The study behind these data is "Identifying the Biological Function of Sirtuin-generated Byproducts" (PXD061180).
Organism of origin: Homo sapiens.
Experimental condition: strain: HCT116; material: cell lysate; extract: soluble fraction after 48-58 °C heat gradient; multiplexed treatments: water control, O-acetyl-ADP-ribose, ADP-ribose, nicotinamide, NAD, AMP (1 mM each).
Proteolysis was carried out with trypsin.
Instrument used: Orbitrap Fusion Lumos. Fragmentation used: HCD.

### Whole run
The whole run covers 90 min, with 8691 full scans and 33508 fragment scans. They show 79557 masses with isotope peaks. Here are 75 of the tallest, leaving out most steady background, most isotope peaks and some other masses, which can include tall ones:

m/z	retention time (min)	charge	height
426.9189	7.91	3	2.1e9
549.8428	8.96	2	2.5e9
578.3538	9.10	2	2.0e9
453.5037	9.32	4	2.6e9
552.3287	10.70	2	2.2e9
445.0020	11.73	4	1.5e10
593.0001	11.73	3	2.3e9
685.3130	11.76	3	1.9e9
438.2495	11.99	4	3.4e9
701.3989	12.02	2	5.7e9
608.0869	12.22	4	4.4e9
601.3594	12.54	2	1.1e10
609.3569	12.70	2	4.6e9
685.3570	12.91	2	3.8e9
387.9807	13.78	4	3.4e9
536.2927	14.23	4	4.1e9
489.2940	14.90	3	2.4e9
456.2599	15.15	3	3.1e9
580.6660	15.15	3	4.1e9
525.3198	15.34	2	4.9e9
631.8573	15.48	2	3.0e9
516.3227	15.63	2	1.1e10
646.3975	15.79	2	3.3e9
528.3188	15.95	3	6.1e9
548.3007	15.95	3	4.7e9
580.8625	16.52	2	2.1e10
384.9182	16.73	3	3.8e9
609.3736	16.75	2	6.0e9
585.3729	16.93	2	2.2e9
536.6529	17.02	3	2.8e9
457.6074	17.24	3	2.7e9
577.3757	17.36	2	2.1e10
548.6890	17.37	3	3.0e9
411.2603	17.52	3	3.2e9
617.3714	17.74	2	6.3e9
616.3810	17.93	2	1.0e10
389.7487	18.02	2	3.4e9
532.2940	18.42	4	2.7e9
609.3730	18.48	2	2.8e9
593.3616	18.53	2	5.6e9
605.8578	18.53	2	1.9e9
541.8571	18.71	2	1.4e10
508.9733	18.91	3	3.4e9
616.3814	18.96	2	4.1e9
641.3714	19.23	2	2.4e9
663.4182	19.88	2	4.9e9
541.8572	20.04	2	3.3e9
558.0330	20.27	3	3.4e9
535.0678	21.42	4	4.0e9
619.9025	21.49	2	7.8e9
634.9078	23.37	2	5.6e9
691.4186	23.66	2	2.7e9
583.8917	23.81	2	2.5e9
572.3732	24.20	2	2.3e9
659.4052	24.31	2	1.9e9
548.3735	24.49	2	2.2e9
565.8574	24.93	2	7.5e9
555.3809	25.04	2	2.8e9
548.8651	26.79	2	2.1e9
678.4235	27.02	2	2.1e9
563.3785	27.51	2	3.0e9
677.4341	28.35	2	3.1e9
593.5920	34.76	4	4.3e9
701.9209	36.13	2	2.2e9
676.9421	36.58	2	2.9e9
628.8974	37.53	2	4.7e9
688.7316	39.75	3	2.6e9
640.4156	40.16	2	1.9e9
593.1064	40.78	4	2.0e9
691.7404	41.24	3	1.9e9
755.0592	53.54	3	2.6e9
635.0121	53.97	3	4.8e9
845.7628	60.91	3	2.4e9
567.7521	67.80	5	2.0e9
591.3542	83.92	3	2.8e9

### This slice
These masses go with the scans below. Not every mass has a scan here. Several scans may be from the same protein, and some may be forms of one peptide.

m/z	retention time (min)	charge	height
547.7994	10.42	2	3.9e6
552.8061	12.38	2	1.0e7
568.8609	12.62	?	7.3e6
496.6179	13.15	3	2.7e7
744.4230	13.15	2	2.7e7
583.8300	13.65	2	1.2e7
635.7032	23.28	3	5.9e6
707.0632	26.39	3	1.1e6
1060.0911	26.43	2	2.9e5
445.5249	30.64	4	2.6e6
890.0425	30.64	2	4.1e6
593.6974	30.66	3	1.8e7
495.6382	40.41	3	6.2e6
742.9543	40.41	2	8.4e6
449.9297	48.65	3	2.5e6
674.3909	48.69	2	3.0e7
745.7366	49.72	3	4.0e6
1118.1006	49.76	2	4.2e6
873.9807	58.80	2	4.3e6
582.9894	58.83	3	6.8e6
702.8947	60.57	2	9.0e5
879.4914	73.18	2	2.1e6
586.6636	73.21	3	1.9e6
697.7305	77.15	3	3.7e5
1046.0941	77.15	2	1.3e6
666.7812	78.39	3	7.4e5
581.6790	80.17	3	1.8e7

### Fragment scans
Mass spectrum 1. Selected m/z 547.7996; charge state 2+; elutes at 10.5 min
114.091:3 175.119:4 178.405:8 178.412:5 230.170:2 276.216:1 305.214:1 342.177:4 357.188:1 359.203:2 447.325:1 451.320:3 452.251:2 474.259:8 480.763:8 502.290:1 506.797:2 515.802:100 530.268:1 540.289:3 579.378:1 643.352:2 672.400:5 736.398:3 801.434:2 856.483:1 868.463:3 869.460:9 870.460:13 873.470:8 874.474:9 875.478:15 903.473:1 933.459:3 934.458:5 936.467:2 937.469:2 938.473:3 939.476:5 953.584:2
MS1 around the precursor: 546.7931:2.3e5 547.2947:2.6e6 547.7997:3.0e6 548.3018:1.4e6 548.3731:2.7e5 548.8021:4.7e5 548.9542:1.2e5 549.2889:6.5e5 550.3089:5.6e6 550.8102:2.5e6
Possible sequences: {"[TMTpro]-M[Oxidation]LGNPSR": 0.90}
Source protein: Peptidyl-prolyl cis-trans isomerase FKBP8 (FKBP8, Q14318)
Assigned peaks:
114.091 3 none
175.119 4 y1
178.405 8 none
178.412 5 none
230.170 2 none
276.216 1 none
305.214 1 cleaved tag
342.177 4 y3-NH3
357.188 1 none
359.203 2 y3
447.325 1 none
451.320 3 none
452.251 2 b1
474.259 8 none
480.763 8 none
502.290 1 none
506.797 2 none
515.802 100 p-CH4SO(2+)
530.268 1 y5
540.289 3 none
579.378 1 none
643.352 2 y6
672.400 5 b4-CH4SO
736.398 3 b4
801.434 2 none
856.483 1 b6-CH4SO
868.463 3 none
869.460 9 none
870.460 13 none
873.470 8 none
874.474 9 none
875.478 15 none
903.473 1 none
933.459 3 none
934.458 5 none
936.467 2 none
937.469 2 none
938.473 3 none
939.476 5 none
953.584 2 none

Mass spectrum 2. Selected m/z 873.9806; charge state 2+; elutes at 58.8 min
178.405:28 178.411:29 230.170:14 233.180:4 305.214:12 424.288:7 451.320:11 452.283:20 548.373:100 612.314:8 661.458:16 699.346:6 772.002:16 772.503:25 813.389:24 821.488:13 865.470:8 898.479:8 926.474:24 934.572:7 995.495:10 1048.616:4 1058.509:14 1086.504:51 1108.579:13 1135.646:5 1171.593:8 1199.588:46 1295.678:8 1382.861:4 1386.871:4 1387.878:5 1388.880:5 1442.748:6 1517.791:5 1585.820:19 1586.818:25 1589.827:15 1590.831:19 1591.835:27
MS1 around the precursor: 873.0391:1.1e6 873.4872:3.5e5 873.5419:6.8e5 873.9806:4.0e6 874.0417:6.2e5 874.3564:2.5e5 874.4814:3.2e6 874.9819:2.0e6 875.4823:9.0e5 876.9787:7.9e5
Possible sequences: {"[TMTpro]-FC[Carbamidomethyl]SNLC[Carbamidomethyl]LPK[TMTpro]": 0.99}
Source protein: Transcription initiation factor IIB (GTF2B, Q00403)
Assigned peaks:
178.405 28 none
178.411 29 none
230.170 14 none
233.180 4 none
305.214 12 cleaved tag
424.288 7 a1
451.320 11 y1
452.283 20 b1
548.373 100 y2
612.314 8 b2
661.458 16 y3
699.346 6 b3
772.002 16 none
772.503 25 none
813.389 24 b4
821.488 13 y4
865.470 8 p-NH3(2+)
898.479 8 a5
926.474 24 b5
934.572 7 y5
995.495 10 none
1048.616 4 y6
1058.509 14 a6
1086.504 51 b6
1108.579 13 none
1135.646 5 y7
1171.593 8 a7
1199.588 46 b7
1295.678 8 y8
1382.861 4 none
1386.871 4 none
1387.878 5 none
1388.880 5 none
1442.748 6 none
1517.791 5 none
1585.820 19 none
1586.818 25 none
1589.827 15 none
1590.831 19 none
1591.835 27 none

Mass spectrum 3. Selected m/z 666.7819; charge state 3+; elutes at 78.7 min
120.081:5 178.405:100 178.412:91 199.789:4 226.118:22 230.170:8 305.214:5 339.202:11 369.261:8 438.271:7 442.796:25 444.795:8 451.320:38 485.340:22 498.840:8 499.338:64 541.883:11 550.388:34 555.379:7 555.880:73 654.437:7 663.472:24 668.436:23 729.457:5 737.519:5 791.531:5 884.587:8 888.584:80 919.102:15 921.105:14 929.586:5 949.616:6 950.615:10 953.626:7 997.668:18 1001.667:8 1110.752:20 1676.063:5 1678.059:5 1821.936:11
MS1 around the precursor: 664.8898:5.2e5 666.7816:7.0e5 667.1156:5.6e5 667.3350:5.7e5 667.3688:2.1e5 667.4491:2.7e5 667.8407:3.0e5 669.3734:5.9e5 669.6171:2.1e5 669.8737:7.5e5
Possible sequences: {"[TMTpro]-K[TMTpro]FIIPQIVK[TMTpro]": 0.99}
Source protein: L-lactate dehydrogenase B chain (LDHB, P07195)
Assigned peaks:
120.081 5 Imm-F
178.405 100 none
178.412 91 none
199.789 4 none
226.118 22 PQ internal
230.170 8 none
305.214 5 cleaved tag
339.202 11 IPQ internal
369.261 8 b1(2+)
438.271 7 PQIV internal
442.796 25 b2(2+)
444.795 8 y5(2+)
451.320 38 y1
485.340 22 none
498.840 8 none
499.338 64 b3(2+)
541.883 11 none
550.388 34 y2
555.379 7 none
555.880 73 b4(2+)
654.437 7 none
663.472 24 y3
668.436 23 b6(2+)
729.457 5 none
737.519 5 b1
791.531 5 y4
884.587 8 b2
888.584 80 y5
919.102 15 none
921.105 14 none
929.586 5 none
949.616 6 none
950.615 10 none
953.626 7 none
997.668 18 b3
1001.667 8 y6
1110.752 20 b4
1676.063 5 none
1678.059 5 none
1821.936 11 none

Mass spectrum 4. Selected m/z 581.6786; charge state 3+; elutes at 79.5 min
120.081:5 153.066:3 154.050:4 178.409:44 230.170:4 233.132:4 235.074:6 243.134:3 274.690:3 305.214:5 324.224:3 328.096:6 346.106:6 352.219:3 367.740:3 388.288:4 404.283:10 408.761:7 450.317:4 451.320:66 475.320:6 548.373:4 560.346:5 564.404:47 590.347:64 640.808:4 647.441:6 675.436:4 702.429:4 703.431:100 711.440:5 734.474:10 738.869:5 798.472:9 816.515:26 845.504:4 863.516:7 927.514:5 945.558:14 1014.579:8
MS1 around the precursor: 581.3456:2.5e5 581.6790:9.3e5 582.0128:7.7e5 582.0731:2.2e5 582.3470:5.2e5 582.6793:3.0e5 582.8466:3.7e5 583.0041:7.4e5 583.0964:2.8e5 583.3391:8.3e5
Possible sequences: {"[TMTpro]-VADLIESM[Oxidation]LK[TMTpro]": 0.99}
Source protein: L-lactate dehydrogenase B chain (LDHB, P07195)
Assigned peaks:
120.081 5 none
153.066 3 none
154.050 4 none
178.409 44 none
230.170 4 none
233.132 4 none
235.074 6 SM[Oxidation] internal
243.134 3 IE internal
274.690 3 none
305.214 5 cleaved tag
324.224 3 none
328.096 6 none
346.106 6 none
352.219 3 none
367.740 3 none
388.288 4 none
404.283 10 b1
408.761 7 none
450.317 4 none
451.320 66 y1
475.320 6 b2
548.373 4 none
560.346 5 p-CH4SO(3+)
564.404 47 y2
590.347 64 b3
640.808 4 none
647.441 6 y3-CH4SO
675.436 4 a4
702.429 4 none
703.431 100 b4
711.440 5 y3
734.474 10 y4-CH4SO
738.869 5 none
798.472 9 y4
816.515 26 b5
845.504 4 none
863.516 7 y5-CH4SO
927.514 5 y5
945.558 14 b6
1014.579 8 b7-H2O

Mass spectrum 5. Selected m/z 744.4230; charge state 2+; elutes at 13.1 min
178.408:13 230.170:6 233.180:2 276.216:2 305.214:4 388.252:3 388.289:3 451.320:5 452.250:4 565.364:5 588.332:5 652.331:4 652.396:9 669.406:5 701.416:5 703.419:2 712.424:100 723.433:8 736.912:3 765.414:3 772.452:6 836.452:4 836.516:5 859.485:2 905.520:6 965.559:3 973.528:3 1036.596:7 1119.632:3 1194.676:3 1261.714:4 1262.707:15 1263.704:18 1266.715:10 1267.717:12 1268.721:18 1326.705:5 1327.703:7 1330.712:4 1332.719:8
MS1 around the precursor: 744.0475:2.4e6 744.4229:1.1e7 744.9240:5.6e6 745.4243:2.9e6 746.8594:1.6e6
Possible sequences: {"[TMTpro]-M[Oxidation]AELASNK[TMTpro]": 0.99}
Source protein: Spectrin beta chain, non-erythrocytic 1 (SPTBN1, Q01082)
Assigned peaks:
178.408 13 none
230.170 6 none
233.180 2 none
276.216 2 none
305.214 4 cleaved tag
388.252 3 none
388.289 3 none
451.320 5 y1
452.250 4 b1
565.364 5 y2
588.332 5 b3-CH4SO
652.331 4 b3
652.396 9 y3
669.406 5 none
701.416 5 b4-CH4SO
703.419 2 none
712.424 100 p-CH4SO(2+)
723.433 8 y4
736.912 3 none
765.414 3 b4
772.452 6 b5-CH4SO
836.452 4 b5
836.516 5 y5
859.485 2 b6-CH4SO
905.520 6 none
965.559 3 y6
973.528 3 b7-CH4SO
1036.596 7 y7
1119.632 3 none
1194.676 3 none
1261.714 4 none
1262.707 15 none
1263.704 18 none
1266.715 10 none
1267.717 12 none
1268.721 18 none
1326.705 5 none
1327.703 7 none
1330.712 4 none
1332.719 8 none

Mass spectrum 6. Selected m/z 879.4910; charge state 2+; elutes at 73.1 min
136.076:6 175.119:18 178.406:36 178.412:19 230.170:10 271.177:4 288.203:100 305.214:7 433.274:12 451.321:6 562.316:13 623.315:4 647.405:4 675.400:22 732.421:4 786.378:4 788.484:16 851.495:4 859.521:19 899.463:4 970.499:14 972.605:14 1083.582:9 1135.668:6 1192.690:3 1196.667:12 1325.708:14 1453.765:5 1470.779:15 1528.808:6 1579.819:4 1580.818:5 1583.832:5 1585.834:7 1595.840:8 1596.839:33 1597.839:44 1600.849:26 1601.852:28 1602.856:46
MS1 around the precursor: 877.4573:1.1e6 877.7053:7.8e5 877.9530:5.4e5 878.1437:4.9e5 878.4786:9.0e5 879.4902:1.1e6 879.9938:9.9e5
Possible sequences: {"[TMTpro]-QELIALYGYDIR": 0.99}
Source protein: Protein CASC3 (CASC3, O15234)
Assigned peaks:
136.076 6 Imm-Y
175.119 18 y1
178.406 36 none
178.412 19 none
230.170 10 none
271.177 4 y2-NH3
288.203 100 y2
305.214 7 cleaved tag
433.274 12 b1
451.321 6 none
562.316 13 b2
623.315 4 y5
647.405 4 a3
675.400 22 b3
732.421 4 none
786.378 4 y6
788.484 16 b4
851.495 4 none
859.521 19 b5
899.463 4 y7
970.499 14 y8
972.605 14 b6
1083.582 9 y9
1135.668 6 b7
1192.690 3 b8
1196.667 12 y10
1325.708 14 y11
1453.765 5 b10-NH3
1470.779 15 b10
1528.808 6 none
1579.819 4 none
1580.818 5 none
1583.832 5 none
1585.834 7 none
1595.840 8 none
1596.839 33 none
1597.839 44 none
1600.849 26 none
1601.852 28 none
1602.856 46 none

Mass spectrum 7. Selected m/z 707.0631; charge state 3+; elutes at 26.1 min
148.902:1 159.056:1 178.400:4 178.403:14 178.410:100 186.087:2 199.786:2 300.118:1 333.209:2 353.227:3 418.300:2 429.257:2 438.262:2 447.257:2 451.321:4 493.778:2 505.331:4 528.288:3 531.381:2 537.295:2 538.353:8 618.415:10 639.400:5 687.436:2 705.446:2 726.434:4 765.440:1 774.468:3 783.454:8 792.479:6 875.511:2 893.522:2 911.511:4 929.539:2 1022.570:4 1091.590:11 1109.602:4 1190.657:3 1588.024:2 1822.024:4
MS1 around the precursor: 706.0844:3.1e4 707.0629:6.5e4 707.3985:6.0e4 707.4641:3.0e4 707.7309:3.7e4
Possible sequences: {"[TMTpro]-SIISSTESVQGSTSK[TMTpro]": 0.99}
Source protein: Heat shock protein 75 kDa, mitochondrial (TRAP1, Q12931)
Assigned peaks:
148.902 1 none
159.056 1 none
178.400 4 none
178.403 14 none
178.410 100 none
186.087 2 none
199.786 2 none
300.118 1 none
333.209 2 none
353.227 3 none
418.300 2 none
429.257 2 none
438.262 2 none
447.257 2 y6-H2O(2+)
451.321 4 y1
493.778 2 none
505.331 4 b2
528.288 3 none
531.381 2 none
537.295 2 none
538.353 8 y2
618.415 10 b3
639.400 5 y3
687.436 2 b4-H2O
705.446 2 b4
726.434 4 y4
765.440 1 y5-H2O
774.468 3 b5-H2O
783.454 8 y5
792.479 6 b5
875.511 2 b6-H2O
893.522 2 b6
911.511 4 y6
929.539 2 none
1022.570 4 b7
1091.590 11 b8-H2O
1109.602 4 b8
1190.657 3 b9-H2O
1588.024 2 none
1822.024 4 none

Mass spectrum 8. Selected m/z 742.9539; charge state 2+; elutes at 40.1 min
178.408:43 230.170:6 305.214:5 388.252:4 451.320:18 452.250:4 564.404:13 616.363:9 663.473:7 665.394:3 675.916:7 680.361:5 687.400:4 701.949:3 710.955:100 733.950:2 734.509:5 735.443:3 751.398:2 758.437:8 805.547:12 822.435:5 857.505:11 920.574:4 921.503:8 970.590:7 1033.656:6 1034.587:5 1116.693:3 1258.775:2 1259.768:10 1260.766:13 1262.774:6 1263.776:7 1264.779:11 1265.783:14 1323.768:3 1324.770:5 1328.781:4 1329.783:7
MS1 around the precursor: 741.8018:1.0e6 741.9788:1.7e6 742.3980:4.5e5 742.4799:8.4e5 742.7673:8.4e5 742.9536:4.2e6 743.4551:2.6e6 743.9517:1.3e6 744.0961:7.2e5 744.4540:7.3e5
Possible sequences: {"[TMTpro]-M[Oxidation]LDAAVIK[TMTpro]": 0.99}
Source protein: Serrate RNA effector molecule homolog (SRRT, Q9BXP5)
Assigned peaks:
178.408 43 none
230.170 6 none
305.214 5 cleaved tag
388.252 4 none
451.320 18 y1
452.250 4 b1
564.404 13 y2
616.363 9 b3-CH4SO
663.473 7 y3
665.394 3 none
675.916 7 none
680.361 5 b3
687.400 4 b4-CH4SO
701.949 3 none
710.955 100 p-CH4SO(2+)
733.950 2 p-H2O(2+)
734.509 5 y4
735.443 3 none
751.398 2 b4
758.437 8 b5-CH4SO
805.547 12 y5
822.435 5 b5
857.505 11 b6-CH4SO
920.574 4 y6
921.503 8 b6
970.590 7 b7-CH4SO
1033.656 6 y7
1034.587 5 b7
1116.693 3 none
1258.775 2 none
1259.768 10 none
1260.766 13 none
1262.774 6 none
1263.776 7 none
1264.779 11 none
1265.783 14 none
1323.768 3 none
1324.770 5 none
1328.781 4 none
1329.783 7 none

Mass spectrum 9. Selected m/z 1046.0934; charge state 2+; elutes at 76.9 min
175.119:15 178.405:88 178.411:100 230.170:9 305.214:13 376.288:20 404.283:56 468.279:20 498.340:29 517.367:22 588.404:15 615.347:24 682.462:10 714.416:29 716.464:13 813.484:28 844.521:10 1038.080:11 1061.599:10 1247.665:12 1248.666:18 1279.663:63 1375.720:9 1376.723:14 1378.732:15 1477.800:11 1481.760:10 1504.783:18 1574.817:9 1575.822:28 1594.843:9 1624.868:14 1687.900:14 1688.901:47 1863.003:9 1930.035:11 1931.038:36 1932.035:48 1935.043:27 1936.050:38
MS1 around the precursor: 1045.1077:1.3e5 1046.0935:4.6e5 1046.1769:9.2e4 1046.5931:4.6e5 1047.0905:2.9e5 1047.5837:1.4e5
Possible sequences: {"[TMTpro]-VLAQQGEYSEAIPILR": 0.99}
Source protein: Peptidyl-prolyl cis-trans isomerase FKBP8 (FKBP8, Q14318)
Assigned peaks:
175.119 15 y1
178.405 88 none
178.411 100 none
230.170 9 none
305.214 13 cleaved tag
376.288 20 a1
404.283 56 b1
468.279 20 none
498.340 29 y4
517.367 22 b2
588.404 15 b3
615.347 24 none
682.462 10 y6
714.416 29 none
716.464 13 b4
813.484 28 none
844.521 10 b5
1038.080 11 none
1061.599 10 y9
1247.665 12 y11
1248.666 18 y11 iso1
1279.663 63 none
1375.720 9 y12
1376.723 14 y12 iso1
1378.732 15 none
1477.800 11 none
1481.760 10 none
1504.783 18 none
1574.817 9 y14
1575.822 28 b12-H2O
1594.843 9 none
1624.868 14 none
1687.900 14 y15
1688.901 47 none
1863.003 9 none
1930.035 11 none
1931.038 36 none
1932.035 48 none
1935.043 27 none
1936.050 38 none

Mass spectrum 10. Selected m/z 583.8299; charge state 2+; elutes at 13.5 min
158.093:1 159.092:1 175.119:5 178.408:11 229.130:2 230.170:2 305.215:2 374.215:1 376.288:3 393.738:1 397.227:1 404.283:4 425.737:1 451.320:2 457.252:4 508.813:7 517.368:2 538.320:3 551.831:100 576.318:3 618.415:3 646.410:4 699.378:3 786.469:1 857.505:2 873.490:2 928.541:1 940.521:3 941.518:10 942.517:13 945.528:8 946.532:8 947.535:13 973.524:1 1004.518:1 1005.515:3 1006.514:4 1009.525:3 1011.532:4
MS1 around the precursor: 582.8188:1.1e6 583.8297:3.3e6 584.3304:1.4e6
Possible sequences: {"[TMTpro]-VLEM[Oxidation]GAAR": 0.80}
Source protein: Heat shock protein 75 kDa, mitochondrial (TRAP1, Q12931), if the peptide is right
Assigned peaks:
158.093 1 y1-NH3
159.092 1 none
175.119 5 y1
178.408 11 none
229.130 2 y2-NH3
230.170 2 none
305.215 2 cleaved tag
374.215 1 y4
376.288 3 a1
393.738 1 none
397.227 1 none
404.283 4 b1
425.737 1 none
451.320 2 none
457.252 4 y5-CH4SO
508.813 7 none
517.368 2 b2
538.320 3 none
551.831 100 p-CH4SO(2+)
576.318 3 none
618.415 3 a3
646.410 4 b3
699.378 3 y7-CH4SO
786.469 1 b5-CH4SO
857.505 2 b6-CH4SO
873.490 2 none
928.541 1 b7-CH4SO
940.521 3 none
941.518 10 none
942.517 13 none
945.528 8 none
946.532 8 none
947.535 13 none
973.524 1 none
1004.518 1 none
1005.515 3 none
1006.514 4 none
1009.525 3 none
1011.532 4 none

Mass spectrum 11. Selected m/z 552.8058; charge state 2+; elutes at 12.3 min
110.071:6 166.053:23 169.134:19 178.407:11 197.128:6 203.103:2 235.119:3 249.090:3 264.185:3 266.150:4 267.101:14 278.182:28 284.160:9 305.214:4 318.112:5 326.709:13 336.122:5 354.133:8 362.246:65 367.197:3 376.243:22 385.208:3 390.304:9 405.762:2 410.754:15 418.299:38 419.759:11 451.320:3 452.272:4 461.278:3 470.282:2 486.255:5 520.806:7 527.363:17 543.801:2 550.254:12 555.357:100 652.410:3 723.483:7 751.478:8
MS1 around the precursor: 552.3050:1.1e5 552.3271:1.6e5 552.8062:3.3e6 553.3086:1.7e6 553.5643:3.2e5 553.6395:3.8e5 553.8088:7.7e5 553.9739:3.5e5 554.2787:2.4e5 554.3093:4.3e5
Possible sequences: {"[TMTpro]-IHPVSTM[Oxidation]": 0.99}
Source protein: L-lactate dehydrogenase B chain (LDHB, P07195)
Assigned peaks:
110.071 6 Imm-H
166.053 23 y1
169.134 19 PV-CO internal
178.407 11 none
197.128 6 PV internal
203.103 2 y2-CH4SO
235.119 3 HP internal
249.090 3 y2-H2O
264.185 3 none
266.150 4 PVS-H2O internal
267.101 14 y2
278.182 28 none
284.160 9 PVS internal
305.214 4 cleaved tag
318.112 5 none
326.709 13 none
336.122 5 y3-H2O
354.133 8 y3
362.246 65 none
367.197 3 none
376.243 22 b4(2+)
385.208 3 PVST internal
390.304 9 a1
405.762 2 none
410.754 15 b5-H2O(2+)
418.299 38 b1
419.759 11 b5(2+)
451.320 3 none
452.272 4 none
461.278 3 b6-H2O(2+)
470.282 2 b6(2+)
486.255 5 y5-CH4SO
520.806 7 p-CH4SO(2+)
527.363 17 a2
543.801 2 p-H2O(2+)
550.254 12 y5
555.357 100 b2
652.410 3 b3
723.483 7 a4
751.478 8 b4

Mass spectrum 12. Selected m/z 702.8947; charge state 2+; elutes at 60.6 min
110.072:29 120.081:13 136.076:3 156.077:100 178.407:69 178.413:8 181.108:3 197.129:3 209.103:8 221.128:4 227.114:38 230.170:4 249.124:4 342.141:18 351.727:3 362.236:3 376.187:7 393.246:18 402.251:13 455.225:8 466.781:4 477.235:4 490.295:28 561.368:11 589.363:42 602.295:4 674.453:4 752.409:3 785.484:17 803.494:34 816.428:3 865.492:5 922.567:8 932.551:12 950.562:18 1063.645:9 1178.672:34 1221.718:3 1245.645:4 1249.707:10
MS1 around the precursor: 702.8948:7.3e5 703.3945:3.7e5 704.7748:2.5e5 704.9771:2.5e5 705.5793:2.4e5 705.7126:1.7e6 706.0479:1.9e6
Possible sequences: {"[TMTpro]-GQVITFLDAH": 0.99}
Source protein: Polypeptide N-acetylgalactosaminyltransferase 1 (GALNT1, Q10472) (or a close relative)
Assigned peaks:
110.072 29 Imm-H
120.081 13 Imm-F
136.076 3 none
156.077 100 y1
178.407 69 none
178.413 8 none
181.108 3 none
197.129 3 none
209.103 8 y2-H2O
221.128 4 TF-CO internal
227.114 38 y2
230.170 4 none
249.124 4 TF internal
342.141 18 y3
351.727 3 none
362.236 3 b1
376.187 7 FLD internal
393.246 18 none
402.251 13 none
455.225 8 y4
466.781 4 none
477.235 4 TFLD internal
490.295 28 b2
561.368 11 a3
589.363 42 b3
602.295 4 y5
674.453 4 none
752.409 3 none
785.484 17 b5-H2O
803.494 34 b5
816.428 3 y7
865.492 5 none
922.567 8 a6
932.551 12 b6-H2O
950.562 18 b6
1063.645 9 b7
1178.672 34 b8
1221.718 3 a9
1245.645 4 none
1249.707 10 b9

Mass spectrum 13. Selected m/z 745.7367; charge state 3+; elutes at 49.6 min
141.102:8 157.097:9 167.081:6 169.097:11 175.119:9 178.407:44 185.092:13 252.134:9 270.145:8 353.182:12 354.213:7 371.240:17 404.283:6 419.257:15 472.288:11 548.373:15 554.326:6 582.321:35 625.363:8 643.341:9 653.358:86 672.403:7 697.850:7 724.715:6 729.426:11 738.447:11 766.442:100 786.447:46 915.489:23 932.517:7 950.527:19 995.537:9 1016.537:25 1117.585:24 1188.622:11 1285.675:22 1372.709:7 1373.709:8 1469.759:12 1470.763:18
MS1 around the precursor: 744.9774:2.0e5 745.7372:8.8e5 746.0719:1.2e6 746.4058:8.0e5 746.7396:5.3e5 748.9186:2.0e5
Possible sequences: {"[TMTpro]-NYALPSPATTEGGSLTPVR": 0.99}
Source protein: Regulatory-associated protein of mTOR (RPTOR, Q8N122)
Assigned peaks:
141.102 8 PA-CO internal
157.097 9 PS-CO internal
167.081 6 PS-H2O internal
169.097 11 PA internal
175.119 9 y1
178.407 44 none
185.092 13 PS internal
252.134 9 PAT-H2O internal
270.145 8 PAT internal
353.182 12 PSPA internal
354.213 7 y3-NH3
371.240 17 y3
404.283 6 none
419.257 15 b1
472.288 11 y4
548.373 15 none
554.326 6 a2
582.321 35 b2
625.363 8 a3
643.341 9 y13(2+)
653.358 86 b3
672.403 7 y6
697.850 7 none
724.715 6 none
729.426 11 y7
738.447 11 a4
766.442 100 b4
786.447 46 y8
915.489 23 y9
932.517 7 b6-H2O
950.527 19 b6
995.537 9 none
1016.537 25 y10
1117.585 24 y11
1188.622 11 y12
1285.675 22 y13
1372.709 7 y14
1373.709 8 y14 iso1
1469.759 12 y15
1470.763 18 y15 iso1

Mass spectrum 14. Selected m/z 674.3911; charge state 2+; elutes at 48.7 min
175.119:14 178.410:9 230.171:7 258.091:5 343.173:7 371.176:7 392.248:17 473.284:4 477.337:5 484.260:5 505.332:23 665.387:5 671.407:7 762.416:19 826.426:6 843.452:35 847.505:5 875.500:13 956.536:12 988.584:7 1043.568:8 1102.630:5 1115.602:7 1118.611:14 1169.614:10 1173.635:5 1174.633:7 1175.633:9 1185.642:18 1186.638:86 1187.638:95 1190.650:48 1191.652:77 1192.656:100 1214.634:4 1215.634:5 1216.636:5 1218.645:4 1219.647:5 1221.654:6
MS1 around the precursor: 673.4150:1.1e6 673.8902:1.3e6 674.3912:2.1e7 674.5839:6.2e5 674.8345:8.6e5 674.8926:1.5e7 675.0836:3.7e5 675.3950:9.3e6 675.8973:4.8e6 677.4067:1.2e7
Possible sequences: {"[TMTpro]-SLPC[Carbamidomethyl]ILNAR": 0.99}
Source protein: L-lactate dehydrogenase B chain (LDHB, P07195)
Assigned peaks:
175.119 14 y1
178.410 9 none
230.171 7 none
258.091 5 none
343.173 7 y3-NH3
371.176 7 LPC[Carbamidomethyl] internal
392.248 17 b1
473.284 4 y4
477.337 5 a2
484.260 5 LPC[Carbamidomethyl]I internal
505.332 23 b2
665.387 5 p-H2O(2+)
671.407 7 none
762.416 19 b4
826.426 6 y7-NH3
843.452 35 y7
847.505 5 a5
875.500 13 b5
956.536 12 y8
988.584 7 b6
1043.568 8 none
1102.630 5 b7
1115.602 7 none
1118.611 14 none
1169.614 10 none
1173.635 5 none
1174.633 7 none
1175.633 9 none
1185.642 18 none
1186.638 86 none
1187.638 95 none
1190.650 48 none
1191.652 77 none
1192.656 100 none
1214.634 4 none
1215.634 5 none
1216.636 5 none
1218.645 4 none
1219.647 5 none
1221.654 6 none

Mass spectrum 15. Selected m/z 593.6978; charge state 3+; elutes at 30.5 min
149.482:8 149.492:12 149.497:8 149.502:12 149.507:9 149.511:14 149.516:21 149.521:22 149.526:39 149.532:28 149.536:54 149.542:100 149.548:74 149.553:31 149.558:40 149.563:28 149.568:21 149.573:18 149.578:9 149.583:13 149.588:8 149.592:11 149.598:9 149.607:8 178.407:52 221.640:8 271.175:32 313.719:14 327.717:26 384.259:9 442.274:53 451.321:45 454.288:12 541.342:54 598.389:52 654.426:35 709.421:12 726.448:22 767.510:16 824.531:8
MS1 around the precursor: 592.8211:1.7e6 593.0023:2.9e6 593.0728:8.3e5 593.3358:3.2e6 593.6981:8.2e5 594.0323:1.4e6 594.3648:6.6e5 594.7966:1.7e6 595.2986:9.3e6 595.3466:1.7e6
Possible sequences: {"[TMTpro]-HVILGTQQFK[TMTpro]": 0.99}
Source protein: Eukaryotic translation initiation factor 3 subunit D (EIF3D, O15371)
Assigned peaks:
149.482 8 none
149.492 12 none
149.497 8 none
149.502 12 none
149.507 9 none
149.511 14 none
149.516 21 none
149.521 22 none
149.526 39 none
149.532 28 none
149.536 54 none
149.542 100 none
149.548 74 none
149.553 31 none
149.558 40 none
149.563 28 none
149.568 21 none
149.573 18 none
149.578 9 none
149.583 13 none
149.588 8 none
149.592 11 none
149.598 9 none
149.607 8 none
178.407 52 none
221.640 8 b1(2+)
271.175 32 b2(2+)
313.719 14 none
327.717 26 b3(2+)
384.259 9 b4(2+)
442.274 53 b1
451.321 45 y1
454.288 12 b6-H2O(2+)
541.342 54 b2
598.389 52 y2
654.426 35 b3
709.421 12 y3-NH3
726.448 22 y3
767.510 16 b4
824.531 8 b5

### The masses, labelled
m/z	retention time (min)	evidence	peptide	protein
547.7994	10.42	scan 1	[TMTpro]-M[Oxidation]LGNPSR	FKBP8
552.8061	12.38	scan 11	[TMTpro]-IHPVSTM[Oxidation]	LDHB
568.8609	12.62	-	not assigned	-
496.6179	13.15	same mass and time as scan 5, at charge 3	[TMTpro]-M[Oxidation]AELASNK[TMTpro]	SPTBN1
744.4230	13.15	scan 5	[TMTpro]-M[Oxidation]AELASNK[TMTpro]	SPTBN1
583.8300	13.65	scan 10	[TMTpro]-VLEM[Oxidation]GAAR (uncertain)	TRAP1, if the peptide is right
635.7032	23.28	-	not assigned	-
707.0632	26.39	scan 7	[TMTpro]-SIISSTESVQGSTSK[TMTpro]	TRAP1
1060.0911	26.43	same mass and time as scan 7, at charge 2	[TMTpro]-SIISSTESVQGSTSK[TMTpro]	TRAP1
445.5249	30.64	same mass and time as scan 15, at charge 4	[TMTpro]-HVILGTQQFK[TMTpro]	EIF3D
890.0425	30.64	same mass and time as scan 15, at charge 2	[TMTpro]-HVILGTQQFK[TMTpro]	EIF3D
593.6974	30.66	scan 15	[TMTpro]-HVILGTQQFK[TMTpro]	EIF3D
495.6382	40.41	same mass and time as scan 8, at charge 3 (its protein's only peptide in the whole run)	[TMTpro]-M[Oxidation]LDAAVIK[TMTpro]	SRRT (rests on one peptide)
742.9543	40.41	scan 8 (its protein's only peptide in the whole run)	[TMTpro]-M[Oxidation]LDAAVIK[TMTpro]	SRRT (rests on one peptide)
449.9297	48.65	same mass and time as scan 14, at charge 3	[TMTpro]-SLPC[Carbamidomethyl]ILNAR	LDHB
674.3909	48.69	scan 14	[TMTpro]-SLPC[Carbamidomethyl]ILNAR	LDHB
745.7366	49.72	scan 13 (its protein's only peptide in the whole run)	[TMTpro]-NYALPSPATTEGGSLTPVR	RPTOR (rests on one peptide)
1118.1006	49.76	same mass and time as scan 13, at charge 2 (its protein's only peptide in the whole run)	[TMTpro]-NYALPSPATTEGGSLTPVR	RPTOR (rests on one peptide)
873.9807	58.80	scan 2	[TMTpro]-FC[Carbamidomethyl]SNLC[Carbamidomethyl]LPK[TMTpro]	GTF2B
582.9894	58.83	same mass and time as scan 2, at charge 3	[TMTpro]-FC[Carbamidomethyl]SNLC[Carbamidomethyl]LPK[TMTpro]	GTF2B
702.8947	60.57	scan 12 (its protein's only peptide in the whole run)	[TMTpro]-GQVITFLDAH	GALNT1 (or a close relative) (rests on one peptide)
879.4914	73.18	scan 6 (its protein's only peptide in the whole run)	[TMTpro]-QELIALYGYDIR	CASC3 (rests on one peptide)
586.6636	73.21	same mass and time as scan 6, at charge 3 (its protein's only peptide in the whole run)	[TMTpro]-QELIALYGYDIR	CASC3 (rests on one peptide)
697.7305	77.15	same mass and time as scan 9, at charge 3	[TMTpro]-VLAQQGEYSEAIPILR	FKBP8
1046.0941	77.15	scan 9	[TMTpro]-VLAQQGEYSEAIPILR	FKBP8
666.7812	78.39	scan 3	[TMTpro]-K[TMTpro]FIIPQIVK[TMTpro]	LDHB
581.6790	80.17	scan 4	[TMTpro]-VADLIESM[Oxidation]LK[TMTpro]	LDHB

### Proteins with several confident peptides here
- Scans 1 and 9: 2 peptides of Peptidyl-prolyl cis-trans isomerase FKBP8 (FKBP8, Q14318). These scans cover residues 315-330 and 367-373 of its 412 residues.
- Scans 3, 4, 11 and 14: 4 peptides of L-lactate dehydrogenase B chain (LDHB, P07195). These scans cover residues 119-127, 257-266, 271-277 and 291-299 of its 334 residues.